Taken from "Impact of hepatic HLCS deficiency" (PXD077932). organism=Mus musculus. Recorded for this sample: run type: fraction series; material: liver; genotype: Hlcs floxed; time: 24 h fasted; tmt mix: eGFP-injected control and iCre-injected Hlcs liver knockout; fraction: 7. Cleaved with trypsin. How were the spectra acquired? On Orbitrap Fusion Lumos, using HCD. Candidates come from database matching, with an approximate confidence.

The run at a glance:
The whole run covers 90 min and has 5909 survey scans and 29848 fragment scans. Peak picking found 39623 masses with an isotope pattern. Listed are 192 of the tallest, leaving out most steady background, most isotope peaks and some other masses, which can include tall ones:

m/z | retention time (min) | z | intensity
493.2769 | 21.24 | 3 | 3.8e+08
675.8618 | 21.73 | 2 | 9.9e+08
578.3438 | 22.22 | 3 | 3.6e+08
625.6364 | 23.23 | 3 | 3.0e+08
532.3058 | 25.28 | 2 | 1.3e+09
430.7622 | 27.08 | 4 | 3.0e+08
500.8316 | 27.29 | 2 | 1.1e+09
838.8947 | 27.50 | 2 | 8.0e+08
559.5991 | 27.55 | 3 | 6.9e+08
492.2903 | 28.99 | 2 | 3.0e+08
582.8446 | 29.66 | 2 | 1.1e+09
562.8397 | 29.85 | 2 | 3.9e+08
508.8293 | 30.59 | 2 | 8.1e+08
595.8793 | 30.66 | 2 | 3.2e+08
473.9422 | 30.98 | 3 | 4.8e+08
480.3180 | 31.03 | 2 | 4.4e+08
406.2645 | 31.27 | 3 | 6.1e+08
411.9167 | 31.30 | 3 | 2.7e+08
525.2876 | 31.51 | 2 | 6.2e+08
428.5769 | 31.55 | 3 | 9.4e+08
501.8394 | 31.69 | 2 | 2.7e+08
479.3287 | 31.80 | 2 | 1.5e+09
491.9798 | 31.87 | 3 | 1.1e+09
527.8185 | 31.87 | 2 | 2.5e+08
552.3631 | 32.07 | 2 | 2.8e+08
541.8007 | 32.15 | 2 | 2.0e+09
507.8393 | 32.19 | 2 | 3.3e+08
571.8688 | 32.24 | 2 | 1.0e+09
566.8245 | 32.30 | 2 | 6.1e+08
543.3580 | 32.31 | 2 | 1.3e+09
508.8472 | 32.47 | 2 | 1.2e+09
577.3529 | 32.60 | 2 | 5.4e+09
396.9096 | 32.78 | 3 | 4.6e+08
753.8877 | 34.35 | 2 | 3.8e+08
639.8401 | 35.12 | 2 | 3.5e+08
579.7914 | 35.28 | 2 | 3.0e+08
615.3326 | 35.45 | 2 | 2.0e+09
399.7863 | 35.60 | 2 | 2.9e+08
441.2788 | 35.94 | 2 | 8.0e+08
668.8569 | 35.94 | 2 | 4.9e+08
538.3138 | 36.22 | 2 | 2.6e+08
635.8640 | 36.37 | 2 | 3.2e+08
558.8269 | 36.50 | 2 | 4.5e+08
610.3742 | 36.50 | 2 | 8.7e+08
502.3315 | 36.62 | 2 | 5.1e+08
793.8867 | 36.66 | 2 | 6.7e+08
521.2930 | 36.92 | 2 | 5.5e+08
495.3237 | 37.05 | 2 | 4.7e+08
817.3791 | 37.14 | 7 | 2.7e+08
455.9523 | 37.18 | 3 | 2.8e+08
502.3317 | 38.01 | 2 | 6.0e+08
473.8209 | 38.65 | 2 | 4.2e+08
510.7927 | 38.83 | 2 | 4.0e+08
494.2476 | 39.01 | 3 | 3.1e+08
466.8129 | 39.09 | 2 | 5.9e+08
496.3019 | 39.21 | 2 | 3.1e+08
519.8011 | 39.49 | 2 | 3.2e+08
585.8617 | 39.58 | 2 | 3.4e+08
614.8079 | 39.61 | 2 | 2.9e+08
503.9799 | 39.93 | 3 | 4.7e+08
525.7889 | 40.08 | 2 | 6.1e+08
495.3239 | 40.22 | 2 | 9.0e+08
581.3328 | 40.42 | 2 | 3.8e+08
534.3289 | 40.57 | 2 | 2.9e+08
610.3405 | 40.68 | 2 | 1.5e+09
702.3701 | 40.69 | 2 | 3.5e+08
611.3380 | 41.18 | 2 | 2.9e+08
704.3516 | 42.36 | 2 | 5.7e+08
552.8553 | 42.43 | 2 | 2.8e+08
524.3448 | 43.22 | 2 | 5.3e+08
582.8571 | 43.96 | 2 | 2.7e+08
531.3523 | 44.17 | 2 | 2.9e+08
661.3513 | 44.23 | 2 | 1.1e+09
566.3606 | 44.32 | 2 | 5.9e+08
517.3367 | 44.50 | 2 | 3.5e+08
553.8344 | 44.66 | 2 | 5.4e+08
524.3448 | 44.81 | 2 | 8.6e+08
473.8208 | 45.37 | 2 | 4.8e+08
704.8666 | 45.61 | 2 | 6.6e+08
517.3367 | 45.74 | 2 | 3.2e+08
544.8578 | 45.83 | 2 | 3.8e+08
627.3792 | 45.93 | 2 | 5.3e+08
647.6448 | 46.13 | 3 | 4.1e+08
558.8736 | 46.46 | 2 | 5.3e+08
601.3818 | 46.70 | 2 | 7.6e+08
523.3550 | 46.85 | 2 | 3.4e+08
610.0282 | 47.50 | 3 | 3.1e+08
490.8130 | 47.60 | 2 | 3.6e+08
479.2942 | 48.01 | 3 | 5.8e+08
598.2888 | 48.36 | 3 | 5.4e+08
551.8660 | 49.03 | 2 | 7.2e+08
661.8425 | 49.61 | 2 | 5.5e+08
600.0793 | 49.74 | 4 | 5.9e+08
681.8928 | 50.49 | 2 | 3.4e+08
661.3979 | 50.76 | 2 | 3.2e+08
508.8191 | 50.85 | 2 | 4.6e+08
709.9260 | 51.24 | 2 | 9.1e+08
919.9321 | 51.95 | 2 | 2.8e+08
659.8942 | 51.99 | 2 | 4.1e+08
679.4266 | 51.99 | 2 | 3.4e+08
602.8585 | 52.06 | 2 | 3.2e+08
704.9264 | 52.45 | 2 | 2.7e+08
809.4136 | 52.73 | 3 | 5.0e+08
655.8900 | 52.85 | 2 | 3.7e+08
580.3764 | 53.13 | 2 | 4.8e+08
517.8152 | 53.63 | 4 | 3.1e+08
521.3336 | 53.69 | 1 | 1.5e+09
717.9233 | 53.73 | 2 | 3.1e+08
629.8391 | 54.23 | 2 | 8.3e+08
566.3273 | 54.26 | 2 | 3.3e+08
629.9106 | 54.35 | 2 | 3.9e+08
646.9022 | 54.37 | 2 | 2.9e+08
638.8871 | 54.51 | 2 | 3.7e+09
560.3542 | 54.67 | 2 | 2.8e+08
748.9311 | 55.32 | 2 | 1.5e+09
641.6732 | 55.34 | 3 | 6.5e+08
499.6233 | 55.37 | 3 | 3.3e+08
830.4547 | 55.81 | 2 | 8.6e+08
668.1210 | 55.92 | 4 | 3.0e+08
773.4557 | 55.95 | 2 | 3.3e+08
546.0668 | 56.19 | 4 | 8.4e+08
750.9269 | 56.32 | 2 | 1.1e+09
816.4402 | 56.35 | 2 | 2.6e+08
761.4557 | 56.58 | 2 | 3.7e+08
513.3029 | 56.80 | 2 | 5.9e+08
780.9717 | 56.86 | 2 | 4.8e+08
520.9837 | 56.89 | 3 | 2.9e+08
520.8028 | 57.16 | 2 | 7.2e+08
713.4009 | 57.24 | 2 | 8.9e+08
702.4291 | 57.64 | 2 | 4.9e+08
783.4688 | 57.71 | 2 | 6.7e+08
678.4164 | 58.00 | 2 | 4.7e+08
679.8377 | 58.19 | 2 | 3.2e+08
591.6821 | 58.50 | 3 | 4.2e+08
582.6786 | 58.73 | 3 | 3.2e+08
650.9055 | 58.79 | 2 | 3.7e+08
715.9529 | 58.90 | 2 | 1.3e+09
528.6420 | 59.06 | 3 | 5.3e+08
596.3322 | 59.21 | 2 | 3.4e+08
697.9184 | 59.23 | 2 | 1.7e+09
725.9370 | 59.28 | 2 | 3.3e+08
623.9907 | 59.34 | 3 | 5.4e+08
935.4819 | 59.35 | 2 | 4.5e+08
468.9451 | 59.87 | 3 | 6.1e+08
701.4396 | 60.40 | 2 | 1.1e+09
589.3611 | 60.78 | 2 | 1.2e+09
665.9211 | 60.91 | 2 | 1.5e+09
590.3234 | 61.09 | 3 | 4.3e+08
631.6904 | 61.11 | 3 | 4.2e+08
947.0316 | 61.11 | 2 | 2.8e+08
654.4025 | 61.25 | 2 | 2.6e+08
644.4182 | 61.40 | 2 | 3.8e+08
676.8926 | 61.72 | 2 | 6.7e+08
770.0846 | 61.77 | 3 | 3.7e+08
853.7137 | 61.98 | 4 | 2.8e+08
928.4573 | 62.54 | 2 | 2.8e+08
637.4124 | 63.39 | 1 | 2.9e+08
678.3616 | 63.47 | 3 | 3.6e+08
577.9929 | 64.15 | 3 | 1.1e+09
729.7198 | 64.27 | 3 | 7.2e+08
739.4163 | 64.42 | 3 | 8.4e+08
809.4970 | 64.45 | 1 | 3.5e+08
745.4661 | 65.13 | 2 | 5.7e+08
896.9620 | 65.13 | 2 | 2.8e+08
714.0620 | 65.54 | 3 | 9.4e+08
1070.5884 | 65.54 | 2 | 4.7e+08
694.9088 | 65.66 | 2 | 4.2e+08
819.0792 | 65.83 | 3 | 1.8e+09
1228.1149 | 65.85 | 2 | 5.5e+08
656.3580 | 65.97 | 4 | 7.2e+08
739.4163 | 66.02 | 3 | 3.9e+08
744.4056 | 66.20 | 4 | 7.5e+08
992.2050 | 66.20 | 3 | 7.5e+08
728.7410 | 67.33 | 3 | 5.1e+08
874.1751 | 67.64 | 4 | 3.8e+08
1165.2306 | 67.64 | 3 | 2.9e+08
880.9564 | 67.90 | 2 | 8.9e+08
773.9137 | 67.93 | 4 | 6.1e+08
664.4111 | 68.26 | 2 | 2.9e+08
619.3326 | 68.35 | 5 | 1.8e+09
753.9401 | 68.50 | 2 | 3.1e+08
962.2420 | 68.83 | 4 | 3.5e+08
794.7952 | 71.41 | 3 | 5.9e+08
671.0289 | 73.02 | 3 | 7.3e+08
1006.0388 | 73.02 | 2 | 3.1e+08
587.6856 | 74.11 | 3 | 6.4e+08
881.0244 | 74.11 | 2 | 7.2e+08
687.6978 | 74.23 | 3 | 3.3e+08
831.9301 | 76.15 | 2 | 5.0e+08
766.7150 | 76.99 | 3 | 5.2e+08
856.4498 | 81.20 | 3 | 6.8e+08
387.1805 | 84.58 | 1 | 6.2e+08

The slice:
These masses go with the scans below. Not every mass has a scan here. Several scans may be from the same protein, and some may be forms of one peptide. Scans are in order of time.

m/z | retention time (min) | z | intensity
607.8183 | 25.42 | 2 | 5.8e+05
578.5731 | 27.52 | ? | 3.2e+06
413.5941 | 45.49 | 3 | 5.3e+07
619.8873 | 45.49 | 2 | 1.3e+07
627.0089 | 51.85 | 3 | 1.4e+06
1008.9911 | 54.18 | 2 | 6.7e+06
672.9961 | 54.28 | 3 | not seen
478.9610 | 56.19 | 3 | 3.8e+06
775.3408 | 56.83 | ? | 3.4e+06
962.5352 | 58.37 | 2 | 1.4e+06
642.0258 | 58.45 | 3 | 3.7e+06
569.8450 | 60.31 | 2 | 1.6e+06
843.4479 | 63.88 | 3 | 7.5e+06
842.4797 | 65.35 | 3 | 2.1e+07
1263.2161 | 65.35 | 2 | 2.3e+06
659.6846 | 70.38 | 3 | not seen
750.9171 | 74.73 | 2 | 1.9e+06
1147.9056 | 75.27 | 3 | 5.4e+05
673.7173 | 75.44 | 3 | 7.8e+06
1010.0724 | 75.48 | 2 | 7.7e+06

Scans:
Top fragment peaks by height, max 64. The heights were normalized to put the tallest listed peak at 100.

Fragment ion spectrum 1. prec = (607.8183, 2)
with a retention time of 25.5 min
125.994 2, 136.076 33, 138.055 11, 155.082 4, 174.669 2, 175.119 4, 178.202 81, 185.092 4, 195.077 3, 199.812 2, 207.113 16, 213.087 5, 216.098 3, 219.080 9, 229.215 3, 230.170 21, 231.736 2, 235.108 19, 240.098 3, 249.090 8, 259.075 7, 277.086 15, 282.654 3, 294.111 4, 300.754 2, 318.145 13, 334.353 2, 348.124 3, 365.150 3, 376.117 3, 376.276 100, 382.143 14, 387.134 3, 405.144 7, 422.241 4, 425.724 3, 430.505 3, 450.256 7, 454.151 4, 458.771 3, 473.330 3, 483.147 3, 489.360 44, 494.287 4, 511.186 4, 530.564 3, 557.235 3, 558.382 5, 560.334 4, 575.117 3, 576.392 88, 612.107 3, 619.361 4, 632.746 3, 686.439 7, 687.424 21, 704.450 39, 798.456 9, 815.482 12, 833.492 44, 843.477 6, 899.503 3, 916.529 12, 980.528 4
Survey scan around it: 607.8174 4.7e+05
Assignment: YAM[Oxidation]EQSIK[TMT6plex]
Confidence in the match: 99%
Lower-ranked matches: none
From: Poly(U)-binding-splicing factor PUF60 (Puf60, Q3UEB3)
Fragment assignments:
ion	m/z
Y immonium	136.076
a2	207.113
int(QS)	216.098
int(AM[Oxidation])	219.080
intact tag	230.170
b2	235.108
int(M[Oxidation]E-CO)	249.090
int(M[Oxidation]E-H2O)	259.075
int(M[Oxidation]E)	277.086
b3-CH4SO	318.145
int(AM[Oxidation]E)	348.124
y1	376.276
b3	382.143
int(M[Oxidation]EQ-H2O)	387.134
int(M[Oxidation]EQ)	405.144
y2	489.360
b4	511.186
y3-H2O	558.382
y3	576.392
y4-H2O	686.439
y4-NH3	687.424
y4	704.450
y5-H2O	815.482
y5	833.492
y6-CH4SO	916.529
y6	980.528

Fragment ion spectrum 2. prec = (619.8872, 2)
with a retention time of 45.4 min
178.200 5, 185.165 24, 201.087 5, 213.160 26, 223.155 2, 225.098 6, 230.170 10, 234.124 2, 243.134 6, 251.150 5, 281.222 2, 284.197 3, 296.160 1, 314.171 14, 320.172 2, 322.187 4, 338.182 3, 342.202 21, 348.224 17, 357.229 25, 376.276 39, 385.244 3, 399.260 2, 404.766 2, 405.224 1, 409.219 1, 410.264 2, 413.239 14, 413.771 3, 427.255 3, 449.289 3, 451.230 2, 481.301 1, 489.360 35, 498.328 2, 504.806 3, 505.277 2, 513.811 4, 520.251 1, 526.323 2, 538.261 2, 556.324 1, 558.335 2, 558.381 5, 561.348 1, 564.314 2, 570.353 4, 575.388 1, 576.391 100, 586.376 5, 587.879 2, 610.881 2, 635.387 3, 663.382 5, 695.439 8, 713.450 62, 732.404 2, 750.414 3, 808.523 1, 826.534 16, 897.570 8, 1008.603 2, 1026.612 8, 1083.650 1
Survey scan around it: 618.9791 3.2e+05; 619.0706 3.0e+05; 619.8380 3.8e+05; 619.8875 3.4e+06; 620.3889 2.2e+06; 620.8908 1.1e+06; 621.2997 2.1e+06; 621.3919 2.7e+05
Assignment: VLEALHSIK[TMT6plex]
Confidence in the match: 99%
Lower-ranked matches: none
From: Carbonic anhydrase 2 (Ca2, P00920)
Fragment assignments:
ion	m/z
a2	185.165
int(EA)	201.087
b2	213.160
int(LH-CO)	223.155
int(HS)	225.098
intact tag	230.170
int(LE)	243.134
int(LH)	251.150
int(LEA-H2O)	296.160
int(LEA)	314.171
int(LHS-H2O)	320.172
int(ALH)	322.187
int(LHS)	338.182
b3	342.202
y4-H2O++	348.224
y4++	357.229
y1	376.276
a4	385.244
y5-H2O++	404.766
int(ALHS)	409.219
b4	413.239
y5++	413.771
int(LEAL)	427.255
y6++	449.289
int(EALH)	451.230
y2	489.360
a5	498.328
y7-H2O++	504.806
y7++	513.811
b5	526.323
y3-H2O	558.381
y8-H2O++	561.348
y8++	570.353
y3	576.391
parent-H2O++	610.881
a6	635.387
b6	663.382
y4-H2O	695.439
y4	713.450
b7-H2O	732.404
b7	750.414
y5-H2O	808.523
y5	826.534
y6	897.570
y7-H2O	1008.603
y7	1026.612

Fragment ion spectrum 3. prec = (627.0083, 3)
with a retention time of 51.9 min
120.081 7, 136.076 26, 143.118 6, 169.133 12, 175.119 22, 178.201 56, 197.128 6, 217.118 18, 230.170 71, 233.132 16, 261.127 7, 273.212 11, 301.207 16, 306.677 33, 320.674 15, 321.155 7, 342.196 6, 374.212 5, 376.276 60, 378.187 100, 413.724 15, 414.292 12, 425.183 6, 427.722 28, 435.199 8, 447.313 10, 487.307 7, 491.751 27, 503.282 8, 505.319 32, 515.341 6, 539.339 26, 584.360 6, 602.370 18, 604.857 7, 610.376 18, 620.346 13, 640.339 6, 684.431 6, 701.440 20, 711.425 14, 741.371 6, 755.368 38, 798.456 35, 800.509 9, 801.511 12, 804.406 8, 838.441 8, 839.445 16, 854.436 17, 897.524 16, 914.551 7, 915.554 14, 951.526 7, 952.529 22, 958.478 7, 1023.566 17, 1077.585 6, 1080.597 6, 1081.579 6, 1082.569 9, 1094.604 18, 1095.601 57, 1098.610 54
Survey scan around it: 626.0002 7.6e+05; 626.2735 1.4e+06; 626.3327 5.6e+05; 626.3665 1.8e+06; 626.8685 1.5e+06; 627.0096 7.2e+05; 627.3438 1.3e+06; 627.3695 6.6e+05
Assignment: [TMT6plex]-SWHDVQVSTAYK[TMT6plex]
Confidence in the match: 99%
Lower-ranked matches: none
From: a variant or close relative of Tumor protein D54 (Tpd52l2, Q9CYZ2)
Fragment assignments:
ion	m/z
Y immonium	136.076
intact tag	230.170
b3++	320.674
y1	376.276
b4++	378.187
b5++	427.722
b6++	491.751
b2	503.282
y2	539.339
y3	610.376
y9++	620.346
b3	640.339
y4	711.425
b4	755.368
y5	798.456
b5	854.436
y6	897.524

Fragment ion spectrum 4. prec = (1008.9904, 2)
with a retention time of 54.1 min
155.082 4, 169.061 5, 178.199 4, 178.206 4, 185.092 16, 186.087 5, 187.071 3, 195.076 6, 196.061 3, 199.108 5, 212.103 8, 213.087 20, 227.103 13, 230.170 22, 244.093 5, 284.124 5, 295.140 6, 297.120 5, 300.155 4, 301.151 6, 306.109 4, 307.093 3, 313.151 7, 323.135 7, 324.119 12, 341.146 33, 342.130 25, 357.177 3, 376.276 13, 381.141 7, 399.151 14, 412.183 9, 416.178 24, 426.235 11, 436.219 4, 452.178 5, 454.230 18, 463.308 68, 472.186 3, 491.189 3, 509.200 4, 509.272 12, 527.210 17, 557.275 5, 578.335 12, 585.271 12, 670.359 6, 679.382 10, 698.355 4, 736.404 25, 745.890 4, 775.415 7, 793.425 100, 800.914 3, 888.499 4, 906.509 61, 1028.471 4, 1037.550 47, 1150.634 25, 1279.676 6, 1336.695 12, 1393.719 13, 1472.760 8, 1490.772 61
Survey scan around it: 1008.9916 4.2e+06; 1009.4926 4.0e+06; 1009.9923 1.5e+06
Assignment: DPEGQPGGELMLGGTDSK[TMT6plex]
Confidence in the match: 99%
Lower-ranked matches: none
From: Cathepsin D (Ctsd, P18242)
Fragment assignments:
ion	m/z
int(PG)	155.082
int(EG-H2O)	169.061
a2	185.092
int(GQ)	186.087
int(EG)	187.071
b2-H2O	195.076
int(PE-CO)	199.108
int(PGG)	212.103
b2	213.087
int(PE)	227.103
intact tag	230.170
int(GGE)	244.093
int(PEG)	284.124
int(GEL)	300.155
b3-H2O	324.119
int(PGGE)	341.146
b3	342.130
int(GGEL)	357.177
y1	376.276
b4-H2O	381.141
b4	399.151
int(PEGQ)	412.183
int(PGGEL)	454.230
y2	463.308
b5-H2O	509.200
b5	527.210
y3	578.335
int(PGGELM)	585.271
y4	679.382
y5	736.404
y13++	745.890
y6-H2O	775.415
y6	793.425
y14-H2O++	800.914
y7-H2O	888.499
y7	906.509
y8	1037.550
y9	1150.634
y10	1279.676
y11	1336.695
y12	1393.719
y13-H2O	1472.760
y13	1490.772

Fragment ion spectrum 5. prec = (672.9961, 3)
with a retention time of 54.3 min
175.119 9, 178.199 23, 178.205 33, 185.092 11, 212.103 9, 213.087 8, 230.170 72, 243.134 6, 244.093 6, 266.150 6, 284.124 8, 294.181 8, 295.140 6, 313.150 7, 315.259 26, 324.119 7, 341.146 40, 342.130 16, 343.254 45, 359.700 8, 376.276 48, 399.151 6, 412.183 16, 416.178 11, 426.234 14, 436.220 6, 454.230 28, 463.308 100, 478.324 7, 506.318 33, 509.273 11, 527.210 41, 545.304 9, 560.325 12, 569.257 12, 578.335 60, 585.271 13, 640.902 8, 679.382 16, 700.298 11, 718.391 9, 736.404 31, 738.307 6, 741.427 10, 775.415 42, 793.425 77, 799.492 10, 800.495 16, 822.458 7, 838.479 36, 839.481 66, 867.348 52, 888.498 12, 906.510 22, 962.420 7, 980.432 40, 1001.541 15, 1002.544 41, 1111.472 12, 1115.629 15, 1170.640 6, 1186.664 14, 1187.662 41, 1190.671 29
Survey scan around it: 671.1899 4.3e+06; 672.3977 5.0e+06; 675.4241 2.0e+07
Same neutral mass as scan 4, in a different charge state and at about the same time. The peaks in common include that scan's b5, y1, y2, y3, y4, y5, y6 and y7.
Assignment: DPEGQPGGELMLGGTDSK[TMT6plex]
Confidence in the match: 99%
Lower-ranked matches: none
From: Cathepsin D (Ctsd, P18242)
Fragment assignments:
ion	m/z
a2	185.092
int(PGG)	212.103
b2	213.087
intact tag	230.170
int(EL)	243.134
int(GGE)	244.093
int(PEG)	284.124
b3-H2O	324.119
int(PGGE)	341.146
b3	342.130
y5-H2O++	359.700
y1	376.276
b4	399.151
int(PEGQ)	412.183
int(PGGEL)	454.230
y2	463.308
b5	527.210
y3-H2O	560.325
y3	578.335
int(PGGELM)	585.271
y4	679.382
y5-H2O	718.391
y5	736.404
b8	738.307
y6-H2O	775.415
y6	793.425
b9	867.348
y7-H2O	888.498
y7	906.510
b10-H2O	962.420
b10	980.432
b11	1111.472

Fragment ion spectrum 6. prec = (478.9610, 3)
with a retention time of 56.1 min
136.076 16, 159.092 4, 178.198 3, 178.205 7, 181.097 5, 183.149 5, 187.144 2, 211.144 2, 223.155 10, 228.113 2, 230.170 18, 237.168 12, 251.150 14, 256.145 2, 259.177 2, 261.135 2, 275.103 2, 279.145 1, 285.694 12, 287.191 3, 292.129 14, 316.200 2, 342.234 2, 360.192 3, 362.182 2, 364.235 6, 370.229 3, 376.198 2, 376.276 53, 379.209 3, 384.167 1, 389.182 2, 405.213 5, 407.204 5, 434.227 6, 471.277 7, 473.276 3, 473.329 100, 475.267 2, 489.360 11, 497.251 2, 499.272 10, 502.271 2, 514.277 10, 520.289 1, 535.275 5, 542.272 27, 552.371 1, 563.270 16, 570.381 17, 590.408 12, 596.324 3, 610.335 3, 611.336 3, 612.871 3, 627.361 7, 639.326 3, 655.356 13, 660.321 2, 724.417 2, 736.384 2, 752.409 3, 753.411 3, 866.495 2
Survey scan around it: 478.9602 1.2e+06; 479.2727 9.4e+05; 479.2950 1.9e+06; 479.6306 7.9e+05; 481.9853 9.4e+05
Assignment: YQIHIPLPPK[TMT6plex]
Confidence in the match: 99%
Lower-ranked matches: none
From: 26S proteasome regulatory subunit 7 (Psmc2, P46471)
Fragment assignments:
ion	m/z
Y immonium	136.076
int(IP-CO)	183.149
int(IP)	211.144
int(IH-CO)	223.155
intact tag	230.170
y2++	237.168
int(IH)	251.150
b2-NH3	275.103
y3++	285.694
b2	292.129
y4++	342.234
int(IHI)	364.235
y1	376.276
int(QIH)	379.209
b3	405.213
y2	473.329
a4	514.277
b4	542.272
y3-H2O	552.371
y3	570.381
a5	627.361
b5	655.356
a6	724.417
b6	752.409

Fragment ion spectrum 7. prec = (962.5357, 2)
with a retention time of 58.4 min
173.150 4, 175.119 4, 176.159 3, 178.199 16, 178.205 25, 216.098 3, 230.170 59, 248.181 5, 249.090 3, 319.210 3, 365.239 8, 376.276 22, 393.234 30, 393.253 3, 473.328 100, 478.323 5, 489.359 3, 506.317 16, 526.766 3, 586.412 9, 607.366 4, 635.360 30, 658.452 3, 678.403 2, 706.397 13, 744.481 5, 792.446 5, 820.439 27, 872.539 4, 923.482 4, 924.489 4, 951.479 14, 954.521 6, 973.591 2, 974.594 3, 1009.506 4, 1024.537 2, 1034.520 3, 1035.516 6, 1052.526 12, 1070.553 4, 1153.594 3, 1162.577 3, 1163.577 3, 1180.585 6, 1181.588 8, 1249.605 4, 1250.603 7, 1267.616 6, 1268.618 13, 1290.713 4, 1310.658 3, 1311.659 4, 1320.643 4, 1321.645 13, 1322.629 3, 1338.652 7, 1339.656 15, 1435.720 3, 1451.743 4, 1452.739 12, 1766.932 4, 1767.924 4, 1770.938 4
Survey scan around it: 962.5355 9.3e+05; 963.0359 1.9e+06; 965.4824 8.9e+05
Assignment: [TMT6plex]-YLEANMTQSALPK[TMT6plex]
Confidence in the match: 99%
Lower-ranked matches: none
From: Obg-like ATPase 1 (Ola1, Q9CZ30)
Fragment assignments:
ion	m/z
int(QS)	216.098
intact tag	230.170
a1	365.239
y1	376.276
b1	393.234
y2	473.328
a2	478.323
b2	506.317
y3	586.412
a3	607.366
b3	635.360
a4	678.403
b4	706.397
y5	744.481
a5	792.446
b5	820.439
y6	872.539
a6	923.482
a6 isotope	924.489
b6	951.479
y7	973.591
y7 isotope	974.594
a7	1024.537
b7-H2O	1034.520
b7	1052.526
b8-H2O	1162.577
b8-H2O isotope	1163.577
b8	1180.585
b8 isotope	1181.588
b9-H2O	1249.605
b9	1267.616
a10	1310.658
a10 isotope	1311.659
b10-H2O	1320.643
b10	1338.652
b11	1451.743

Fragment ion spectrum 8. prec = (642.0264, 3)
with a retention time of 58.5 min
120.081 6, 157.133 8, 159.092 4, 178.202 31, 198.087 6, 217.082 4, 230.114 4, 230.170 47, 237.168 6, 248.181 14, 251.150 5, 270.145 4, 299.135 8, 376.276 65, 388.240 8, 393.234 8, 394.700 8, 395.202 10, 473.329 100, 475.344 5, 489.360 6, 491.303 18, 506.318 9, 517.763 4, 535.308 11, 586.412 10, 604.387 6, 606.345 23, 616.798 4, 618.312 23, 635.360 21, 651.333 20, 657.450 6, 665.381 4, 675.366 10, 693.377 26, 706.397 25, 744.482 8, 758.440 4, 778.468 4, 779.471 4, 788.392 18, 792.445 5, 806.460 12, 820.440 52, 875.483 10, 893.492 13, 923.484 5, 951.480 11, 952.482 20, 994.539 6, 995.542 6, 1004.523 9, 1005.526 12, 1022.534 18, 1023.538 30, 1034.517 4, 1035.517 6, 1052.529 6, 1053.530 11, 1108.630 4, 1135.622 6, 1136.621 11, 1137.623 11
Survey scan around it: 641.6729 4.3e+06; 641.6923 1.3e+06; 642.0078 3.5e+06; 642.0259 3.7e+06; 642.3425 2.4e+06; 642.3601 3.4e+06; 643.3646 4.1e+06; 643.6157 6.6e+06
Same neutral mass as scan 7, in a different charge state and at about the same time. Shared peaks include scan 7's b4, b5, b6, b7, y1, y2, y3 and y5.
Assignment: [TMT6plex]-YLEANMTQSALPK[TMT6plex]
Confidence in the match: 99%
Lower-ranked matches: none
From: Obg-like ATPase 1 (Ola1, Q9CZ30)
Fragment assignments:
ion	m/z
intact tag	230.170
y2++	237.168
y1	376.276
b1	393.234
y2	473.329
b2	506.318
y3	586.412
b3	635.360
y4	657.450
b4	706.397
y5	744.482
a5	792.445
b5	820.440
a6	923.484
b6	951.480
b7-H2O	1034.517
b7	1052.529

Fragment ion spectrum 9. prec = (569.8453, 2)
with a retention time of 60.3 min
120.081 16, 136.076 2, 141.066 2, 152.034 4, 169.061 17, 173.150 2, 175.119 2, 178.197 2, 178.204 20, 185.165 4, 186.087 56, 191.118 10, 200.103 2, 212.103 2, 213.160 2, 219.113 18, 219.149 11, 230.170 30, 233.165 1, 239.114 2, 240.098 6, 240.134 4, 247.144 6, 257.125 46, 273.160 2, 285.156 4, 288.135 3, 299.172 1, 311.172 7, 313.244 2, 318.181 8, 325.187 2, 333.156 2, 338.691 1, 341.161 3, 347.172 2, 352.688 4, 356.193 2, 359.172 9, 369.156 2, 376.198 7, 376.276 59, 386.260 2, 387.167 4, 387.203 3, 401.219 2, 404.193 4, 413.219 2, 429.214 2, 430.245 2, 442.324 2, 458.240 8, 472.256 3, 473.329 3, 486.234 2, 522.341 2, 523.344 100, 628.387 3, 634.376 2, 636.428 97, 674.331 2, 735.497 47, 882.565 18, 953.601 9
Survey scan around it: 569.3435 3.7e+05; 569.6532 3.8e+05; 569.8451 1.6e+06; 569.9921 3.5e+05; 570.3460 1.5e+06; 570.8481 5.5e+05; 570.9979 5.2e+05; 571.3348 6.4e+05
Assignment: GQAFVIFK[TMT6plex]
Confidence in the match: 99%
Lower-ranked matches: none
From: U1 small nuclear ribonucleoprotein A (Snrpa, Q62189) (or a close relative)
Fragment assignments:
ion	m/z
F immonium	120.081
b2-NH3	169.061
int(VI-CO)	185.165
b2	186.087
int(AF-CO)	191.118
int(QA)	200.103
int(VI)	213.160
int(AF)	219.113
int(FV-CO)	219.149
intact tag	230.170
b3-H2O	239.114
b3-NH3	240.098
int(FV)	247.144
b3	257.125
int(AFV)	318.181
int(QAF)	347.172
a4	376.198
y1	376.276
b4-NH3	387.167
b4	404.193
b5-NH3	486.234
y2	523.344
y3	636.428
y4	735.497
y5	882.565
y6	953.601

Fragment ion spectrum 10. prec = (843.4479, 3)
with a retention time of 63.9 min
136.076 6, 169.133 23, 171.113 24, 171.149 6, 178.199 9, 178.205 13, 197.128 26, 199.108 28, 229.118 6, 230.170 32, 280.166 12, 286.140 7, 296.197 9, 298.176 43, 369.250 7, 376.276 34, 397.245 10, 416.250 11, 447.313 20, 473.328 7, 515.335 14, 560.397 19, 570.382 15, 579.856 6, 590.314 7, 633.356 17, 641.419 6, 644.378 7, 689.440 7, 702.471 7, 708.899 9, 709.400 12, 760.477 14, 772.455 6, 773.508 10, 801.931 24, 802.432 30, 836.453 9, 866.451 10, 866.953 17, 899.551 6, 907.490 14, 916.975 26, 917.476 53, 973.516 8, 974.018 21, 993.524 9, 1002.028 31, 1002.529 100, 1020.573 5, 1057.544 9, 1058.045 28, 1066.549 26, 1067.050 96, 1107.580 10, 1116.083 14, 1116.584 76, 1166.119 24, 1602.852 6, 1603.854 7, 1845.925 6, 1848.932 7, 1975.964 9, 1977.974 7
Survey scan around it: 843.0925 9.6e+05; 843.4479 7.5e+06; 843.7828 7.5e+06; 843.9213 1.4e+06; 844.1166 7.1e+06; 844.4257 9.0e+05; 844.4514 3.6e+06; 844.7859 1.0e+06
Assignment: TPVVEGLTEGEEEELRAELAK[TMT6plex]
Confidence in the match: 99%
Lower-ranked matches: none
From: Tumor protein D54 (Tpd52l2, Q9CYZ2)
Fragment assignments:
ion	m/z
a2	171.113
b2	199.108
intact tag	230.170
b3-H2O	280.166
int(VEG)	286.140
int(PVV)	296.197
b3	298.176
a4	369.250
y1	376.276
b4	397.245
y2	447.313
y7++	515.335
y3	560.397
y8++	579.856
y9++	644.378
y4	689.440
y10++	708.899
y10++ isotope	709.400
y5	760.477
y12++	801.931
y12++ isotope	802.432
y13++	866.451
y13++ isotope	866.953
y6-NH3	899.551
y14++	916.975
y14++ isotope	917.476
y15++	973.516
y16-NH3++	993.524
y16++	1002.028
y17-H2O++	1057.544
y17-NH3++	1058.045
y17++	1066.549
y18-NH3++	1107.580
y18++	1116.083
y12	1602.852
y12 isotope	1603.854

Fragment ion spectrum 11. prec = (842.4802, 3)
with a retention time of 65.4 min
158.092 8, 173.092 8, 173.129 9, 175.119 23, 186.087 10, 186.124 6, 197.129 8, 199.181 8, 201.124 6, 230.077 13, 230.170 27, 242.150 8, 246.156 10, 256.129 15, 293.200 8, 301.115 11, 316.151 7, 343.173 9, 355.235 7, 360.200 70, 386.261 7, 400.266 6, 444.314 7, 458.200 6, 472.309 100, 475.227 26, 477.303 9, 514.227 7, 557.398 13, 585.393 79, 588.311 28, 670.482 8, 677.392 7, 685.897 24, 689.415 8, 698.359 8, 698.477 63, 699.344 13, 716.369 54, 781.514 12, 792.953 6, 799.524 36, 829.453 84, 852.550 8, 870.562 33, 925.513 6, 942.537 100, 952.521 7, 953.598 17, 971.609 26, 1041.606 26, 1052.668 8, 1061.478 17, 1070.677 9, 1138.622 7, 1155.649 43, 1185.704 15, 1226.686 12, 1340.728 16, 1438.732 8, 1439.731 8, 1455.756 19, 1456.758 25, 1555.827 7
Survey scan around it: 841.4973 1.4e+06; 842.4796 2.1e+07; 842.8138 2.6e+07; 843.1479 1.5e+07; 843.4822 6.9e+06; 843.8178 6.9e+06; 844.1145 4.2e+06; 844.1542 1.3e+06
Assignment: NK[TMT6plex]ILTATVDNANVLLQIDNAR
Confidence in the match: 95%
Lower-ranked matches: none
From: Keratin, type I cytoskeletal 14 (KRT14, P02533, Homo sapiens) (or a close relative), a common contaminant
Fragment assignments:
ion	m/z
y1-NH3	158.092
int(TA)	173.092
int(TV-CO)	173.129
y1	175.119
int(NA)	186.087
int(TV)	201.124
int(DN)	230.077
intact tag	230.170
int(LQ)	242.150
y2	246.156
b3++	293.200
int(DNA)	301.115
int(TVD)	316.151
y3-NH3	343.173
int(LLQ)	355.235
y3	360.200
b5++	400.266
a2	444.314
y4-NH3	458.200
b2	472.309
y4	475.227
b7-H2O++	477.303
a3	557.398
b3	585.393
y5	588.311
a4	670.482
b11++	685.897
y6-H2O	698.359
b4	698.477
y6-NH3	699.344
y6	716.369
b5-H2O	781.514
b5	799.524
y7	829.453
b6-H2O	852.550
b6	870.562
y8-NH3	925.513
y8	942.537
b7-H2O	953.598
b7	971.609
y9	1041.606
b8-H2O	1052.668
b8	1070.677
y10-NH3	1138.622
y10	1155.649
b9	1185.704
y11	1226.686
y12	1340.728
y13-NH3	1438.732
y13-NH3 isotope	1439.731
y13	1455.756
y13 isotope	1456.758

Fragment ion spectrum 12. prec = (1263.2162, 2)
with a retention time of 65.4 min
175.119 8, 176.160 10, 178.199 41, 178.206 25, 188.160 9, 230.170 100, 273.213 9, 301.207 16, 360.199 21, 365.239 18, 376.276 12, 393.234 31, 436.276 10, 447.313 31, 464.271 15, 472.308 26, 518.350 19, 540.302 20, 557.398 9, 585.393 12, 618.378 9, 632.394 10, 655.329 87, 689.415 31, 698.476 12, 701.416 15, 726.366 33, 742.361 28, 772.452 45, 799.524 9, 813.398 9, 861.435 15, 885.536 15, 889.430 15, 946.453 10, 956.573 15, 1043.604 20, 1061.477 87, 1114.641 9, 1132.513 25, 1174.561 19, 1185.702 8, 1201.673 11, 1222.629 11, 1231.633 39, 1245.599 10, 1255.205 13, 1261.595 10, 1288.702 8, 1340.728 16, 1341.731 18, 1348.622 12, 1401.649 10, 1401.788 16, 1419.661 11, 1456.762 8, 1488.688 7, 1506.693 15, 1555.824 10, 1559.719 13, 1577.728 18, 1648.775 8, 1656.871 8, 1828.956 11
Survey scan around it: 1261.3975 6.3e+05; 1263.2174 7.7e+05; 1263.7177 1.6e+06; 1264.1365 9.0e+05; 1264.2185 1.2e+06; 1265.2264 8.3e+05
The same neutral mass as scan 11, in a different charge state and at about the same time. The peaks in common include that scan's b2, b3, b4, b5, b9, y1, y3 and y12.
Assignment: NK[TMT6plex]ILTATVDNANVLLQIDNAR
Confidence in the match: 85%
Lower-ranked matches: none
From: Keratin, type I cytoskeletal 14 (KRT14, P02533, Homo sapiens) (or a close relative), a common contaminant
Fragment assignments:
ion	m/z
y1	175.119
intact tag	230.170
y3	360.199
b2	472.308
a3	557.398
b3	585.393
b4	698.476
b5	799.524
b9	1185.702
y12	1340.728
y12 isotope	1341.731

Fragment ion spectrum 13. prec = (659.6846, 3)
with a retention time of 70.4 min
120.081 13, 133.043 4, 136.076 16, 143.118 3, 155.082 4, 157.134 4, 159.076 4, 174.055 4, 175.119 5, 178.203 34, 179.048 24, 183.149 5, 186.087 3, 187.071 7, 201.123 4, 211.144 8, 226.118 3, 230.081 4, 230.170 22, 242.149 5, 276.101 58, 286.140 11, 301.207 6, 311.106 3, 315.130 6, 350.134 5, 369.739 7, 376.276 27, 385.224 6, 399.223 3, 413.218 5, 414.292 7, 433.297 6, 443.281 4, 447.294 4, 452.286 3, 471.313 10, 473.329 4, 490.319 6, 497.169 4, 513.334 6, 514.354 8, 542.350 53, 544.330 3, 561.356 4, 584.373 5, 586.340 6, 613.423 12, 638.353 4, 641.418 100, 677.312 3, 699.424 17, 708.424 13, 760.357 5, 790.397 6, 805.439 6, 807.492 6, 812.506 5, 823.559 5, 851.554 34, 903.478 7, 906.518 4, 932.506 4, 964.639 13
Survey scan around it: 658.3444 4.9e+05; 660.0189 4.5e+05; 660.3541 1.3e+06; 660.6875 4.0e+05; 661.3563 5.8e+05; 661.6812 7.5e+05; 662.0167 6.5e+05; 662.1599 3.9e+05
Assignment: [TMT6plex]-AIGAVPLIQGEYM[Oxidation]IPC[Carbamidomethyl]
Confidence in the match: 99%
Lower-ranked matches: none
From: Cathepsin D (Ctsd, P18242)
Fragment assignments:
ion	m/z
C(cam) immonium	133.043
Y immonium	136.076
int(GE-CO)	159.076
y1	179.048
int(PL-CO)	183.149
int(QG)	186.087
int(GE)	187.071
int(PL)	211.144
intact tag	230.170
int(IQ)	242.149
y2	276.101
b1	301.207
int(YM[Oxidation])	311.106
int(QGE)	315.130
int(GEY)	350.134
b2	414.292
int(PLIQ)	452.286
b3	471.313
int(GEYM[Oxidation])	497.169
a4	514.354
b4	542.350
a5	613.423
parent-CH4SO+++	638.353
b5	641.418
a7	823.559
b7	851.554
b8	964.639

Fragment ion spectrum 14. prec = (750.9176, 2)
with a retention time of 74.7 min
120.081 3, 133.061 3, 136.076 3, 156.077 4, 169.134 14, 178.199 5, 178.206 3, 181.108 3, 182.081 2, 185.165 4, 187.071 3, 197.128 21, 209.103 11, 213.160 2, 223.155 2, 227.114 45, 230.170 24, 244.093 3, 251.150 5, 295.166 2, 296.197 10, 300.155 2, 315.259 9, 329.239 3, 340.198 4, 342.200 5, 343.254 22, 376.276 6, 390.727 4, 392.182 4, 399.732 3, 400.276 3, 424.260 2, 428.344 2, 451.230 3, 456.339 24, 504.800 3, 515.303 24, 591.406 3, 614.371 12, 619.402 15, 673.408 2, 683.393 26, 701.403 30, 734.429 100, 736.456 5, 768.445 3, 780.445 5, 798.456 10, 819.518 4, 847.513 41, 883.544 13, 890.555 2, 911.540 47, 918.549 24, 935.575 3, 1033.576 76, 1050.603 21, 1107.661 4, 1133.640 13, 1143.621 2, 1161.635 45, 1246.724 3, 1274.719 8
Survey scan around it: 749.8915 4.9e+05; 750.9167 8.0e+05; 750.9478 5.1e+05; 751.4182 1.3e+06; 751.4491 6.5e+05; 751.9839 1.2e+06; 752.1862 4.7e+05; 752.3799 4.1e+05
Assignment: [TMT6plex]-LLYDLADQLHA
Confidence in the match: 99%
Lower-ranked matches: none
From: Electron transfer flavoprotein subunit alpha, mitochondrial (Etfa, Q99LC5)
Fragment assignments:
ion	m/z
Y immonium	136.076
int(AD)	187.071
y2-H2O	209.103
int(LH-CO)	223.155
y2	227.114
intact tag	230.170
int(DQ)	244.093
int(LH)	251.150
int(DLA)	300.155
a1	315.259
y3	340.198
b1	343.254
int(LYD)	392.182
a2	428.344
y4-NH3	451.230
b2	456.339
a3	591.406
b3	619.402
b4	734.429
a5	819.518
b5	847.513
a6	890.555
b6	918.549
b7	1033.576
a8	1133.640
b8-H2O	1143.621
b8	1161.635
a9	1246.724
b9	1274.719

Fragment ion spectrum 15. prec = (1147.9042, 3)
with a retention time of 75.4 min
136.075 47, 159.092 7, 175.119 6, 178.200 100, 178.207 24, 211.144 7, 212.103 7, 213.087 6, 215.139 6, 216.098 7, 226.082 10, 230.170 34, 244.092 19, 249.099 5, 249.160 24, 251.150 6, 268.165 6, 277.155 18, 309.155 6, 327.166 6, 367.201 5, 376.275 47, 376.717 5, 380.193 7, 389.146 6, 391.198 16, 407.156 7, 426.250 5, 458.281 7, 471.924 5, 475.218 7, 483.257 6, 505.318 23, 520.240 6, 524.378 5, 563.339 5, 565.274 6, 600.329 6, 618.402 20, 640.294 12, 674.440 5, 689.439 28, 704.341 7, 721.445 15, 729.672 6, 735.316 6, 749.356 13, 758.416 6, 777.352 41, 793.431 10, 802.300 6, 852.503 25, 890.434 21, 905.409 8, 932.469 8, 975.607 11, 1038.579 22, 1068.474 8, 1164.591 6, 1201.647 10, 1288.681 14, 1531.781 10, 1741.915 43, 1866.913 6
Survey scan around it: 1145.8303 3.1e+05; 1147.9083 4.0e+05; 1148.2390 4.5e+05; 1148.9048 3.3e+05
Assignment: YLNEYGAPDAGGLEHIPLGWSYWYALEK[TMT6plex]
Confidence in the match: 90%
Lower-ranked matches: none
From: N-acetylglucosamine-6-sulfatase (Gns, Q8BFR4)
Fragment assignments:
ion	m/z
Y immonium	136.075
W immonium	159.092
int(IP)	211.144
int(PD)	213.087
int(NE-CO)	216.098
int(NE-H2O)	226.082
intact tag	230.170
int(NE)	244.092
a2	249.160
int(HI)	251.150
int(PLG)	268.165
b2	277.155
y1	376.275
int(LEH)	380.193
int(NEY-H2O)	389.146
b3	391.198
int(NEY)	407.156
y2	505.318
b4	520.240
y3	618.402
y4	689.439
int(PLGWSY)	704.341
y5	852.503
y6	1038.579
y7	1201.647
y8	1288.681
y10	1531.781
y12	1741.915

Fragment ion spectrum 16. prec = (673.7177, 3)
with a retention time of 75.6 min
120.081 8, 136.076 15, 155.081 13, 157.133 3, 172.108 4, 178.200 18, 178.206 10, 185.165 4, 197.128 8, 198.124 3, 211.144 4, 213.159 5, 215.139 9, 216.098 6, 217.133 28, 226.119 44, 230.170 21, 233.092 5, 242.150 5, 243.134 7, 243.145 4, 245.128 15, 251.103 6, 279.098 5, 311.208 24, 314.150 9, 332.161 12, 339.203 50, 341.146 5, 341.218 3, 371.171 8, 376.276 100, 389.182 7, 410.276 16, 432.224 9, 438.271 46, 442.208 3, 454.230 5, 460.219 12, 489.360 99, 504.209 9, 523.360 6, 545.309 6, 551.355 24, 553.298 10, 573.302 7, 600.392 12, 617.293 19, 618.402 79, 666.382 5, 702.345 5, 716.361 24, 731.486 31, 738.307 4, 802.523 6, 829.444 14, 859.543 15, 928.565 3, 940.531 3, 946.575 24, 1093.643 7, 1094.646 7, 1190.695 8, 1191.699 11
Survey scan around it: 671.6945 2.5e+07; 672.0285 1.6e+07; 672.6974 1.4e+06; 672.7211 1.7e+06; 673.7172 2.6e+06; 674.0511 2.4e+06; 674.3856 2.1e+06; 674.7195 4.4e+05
Assignment: YDPGALVIPFSGALELK[TMT6plex]
Confidence in the match: 99%
Lower-ranked matches: none
From: Obg-like ATPase 1 (Ola1, Q9CZ30)
Fragment assignments:
ion	m/z
F immonium	120.081
Y immonium	136.076
int(PG)	155.081
int(LV-CO)	185.165
int(IP)	211.144
int(LV)	213.159
int(LE-CO)	215.139
int(SGA)	216.098
int(PF-CO)	217.133
int(PGA)	226.119
intact tag	230.170
int(GAL)	242.150
int(LE)	243.134
int(PF)	245.128
a2	251.103
b2	279.098
int(PFS-H2O)	314.150
int(PFS)	332.161
int(PGAL)	339.203
int(DPGA)	341.146
int(GALV)	341.218
y1	376.276
int(PFSG)	389.182
int(PGALV)	438.271
int(PFSGA)	460.219
y2	489.360
b5	504.209
int(PGALVI)	551.355
int(PFSGAL)	573.302
y3-H2O	600.392
b6	617.293
y3	618.402
b7	716.361
y4	731.486
y5	802.523
b8	829.444
y6	859.543
y7-H2O	928.565
y7	946.575
y8	1093.643
y8 isotope	1094.646
y9	1190.695
y9 isotope	1191.699

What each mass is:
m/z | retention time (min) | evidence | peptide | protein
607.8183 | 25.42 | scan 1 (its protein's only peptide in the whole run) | YAM[Oxidation]EQSIK[TMT6plex] | Puf60 (rests on one peptide)
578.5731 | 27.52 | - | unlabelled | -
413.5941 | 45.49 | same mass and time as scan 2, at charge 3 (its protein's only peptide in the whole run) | VLEALHSIK[TMT6plex] | Ca2 (rests on one peptide)
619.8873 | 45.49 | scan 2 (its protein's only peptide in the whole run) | VLEALHSIK[TMT6plex] | Ca2 (rests on one peptide)
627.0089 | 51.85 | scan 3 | [TMT6plex]-SWHDVQVSTAYK[TMT6plex] | a variant or close relative of Tpd52l2
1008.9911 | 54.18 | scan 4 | DPEGQPGGELMLGGTDSK[TMT6plex] | Ctsd
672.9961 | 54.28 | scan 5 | DPEGQPGGELMLGGTDSK[TMT6plex] | Ctsd
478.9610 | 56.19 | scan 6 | YQIHIPLPPK[TMT6plex] | Psmc2
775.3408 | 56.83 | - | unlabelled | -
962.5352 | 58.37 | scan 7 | [TMT6plex]-YLEANMTQSALPK[TMT6plex] | Ola1
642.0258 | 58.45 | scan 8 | [TMT6plex]-YLEANMTQSALPK[TMT6plex] | Ola1
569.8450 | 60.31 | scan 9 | GQAFVIFK[TMT6plex] | Snrpa (or a close relative)
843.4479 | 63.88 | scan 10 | TPVVEGLTEGEEEELRAELAK[TMT6plex] | Tpd52l2
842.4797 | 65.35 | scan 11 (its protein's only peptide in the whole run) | NK[TMT6plex]ILTATVDNANVLLQIDNAR | KRT14 of Homo sapiens (or a close relative), a contaminant (rests on one peptide)
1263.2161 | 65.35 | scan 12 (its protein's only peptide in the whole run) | NK[TMT6plex]ILTATVDNANVLLQIDNAR | KRT14 of Homo sapiens (or a close relative), a contaminant (rests on one peptide)
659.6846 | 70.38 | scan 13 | [TMT6plex]-AIGAVPLIQGEYM[Oxidation]IPC[Carbamidomethyl] | Ctsd
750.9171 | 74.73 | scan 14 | [TMT6plex]-LLYDLADQLHA | Etfa
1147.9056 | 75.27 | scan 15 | YLNEYGAPDAGGLEHIPLGWSYWYALEK[TMT6plex] | Gns
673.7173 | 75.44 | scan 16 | YDPGALVIPFSGALELK[TMT6plex] | Ola1
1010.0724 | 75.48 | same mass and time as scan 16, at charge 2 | YDPGALVIPFSGALELK[TMT6plex] | Ola1

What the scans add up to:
- Scans 3 and 10: 2 peptides of Tumor protein D54 (Tpd52l2, Q9CYZ2) or of its close relatives.
- Scans 4, 5 and 13: 2 peptides of Cathepsin D (Ctsd, P18242). These scans cover residues 234-251 and 312-327 of its 410 residues.
- Scans 7, 8 and 16: 2 peptides of Obg-like ATPase 1 (Ola1, Q9CZ30). These scans cover residues 254-270 and 282-294 of its 396 residues.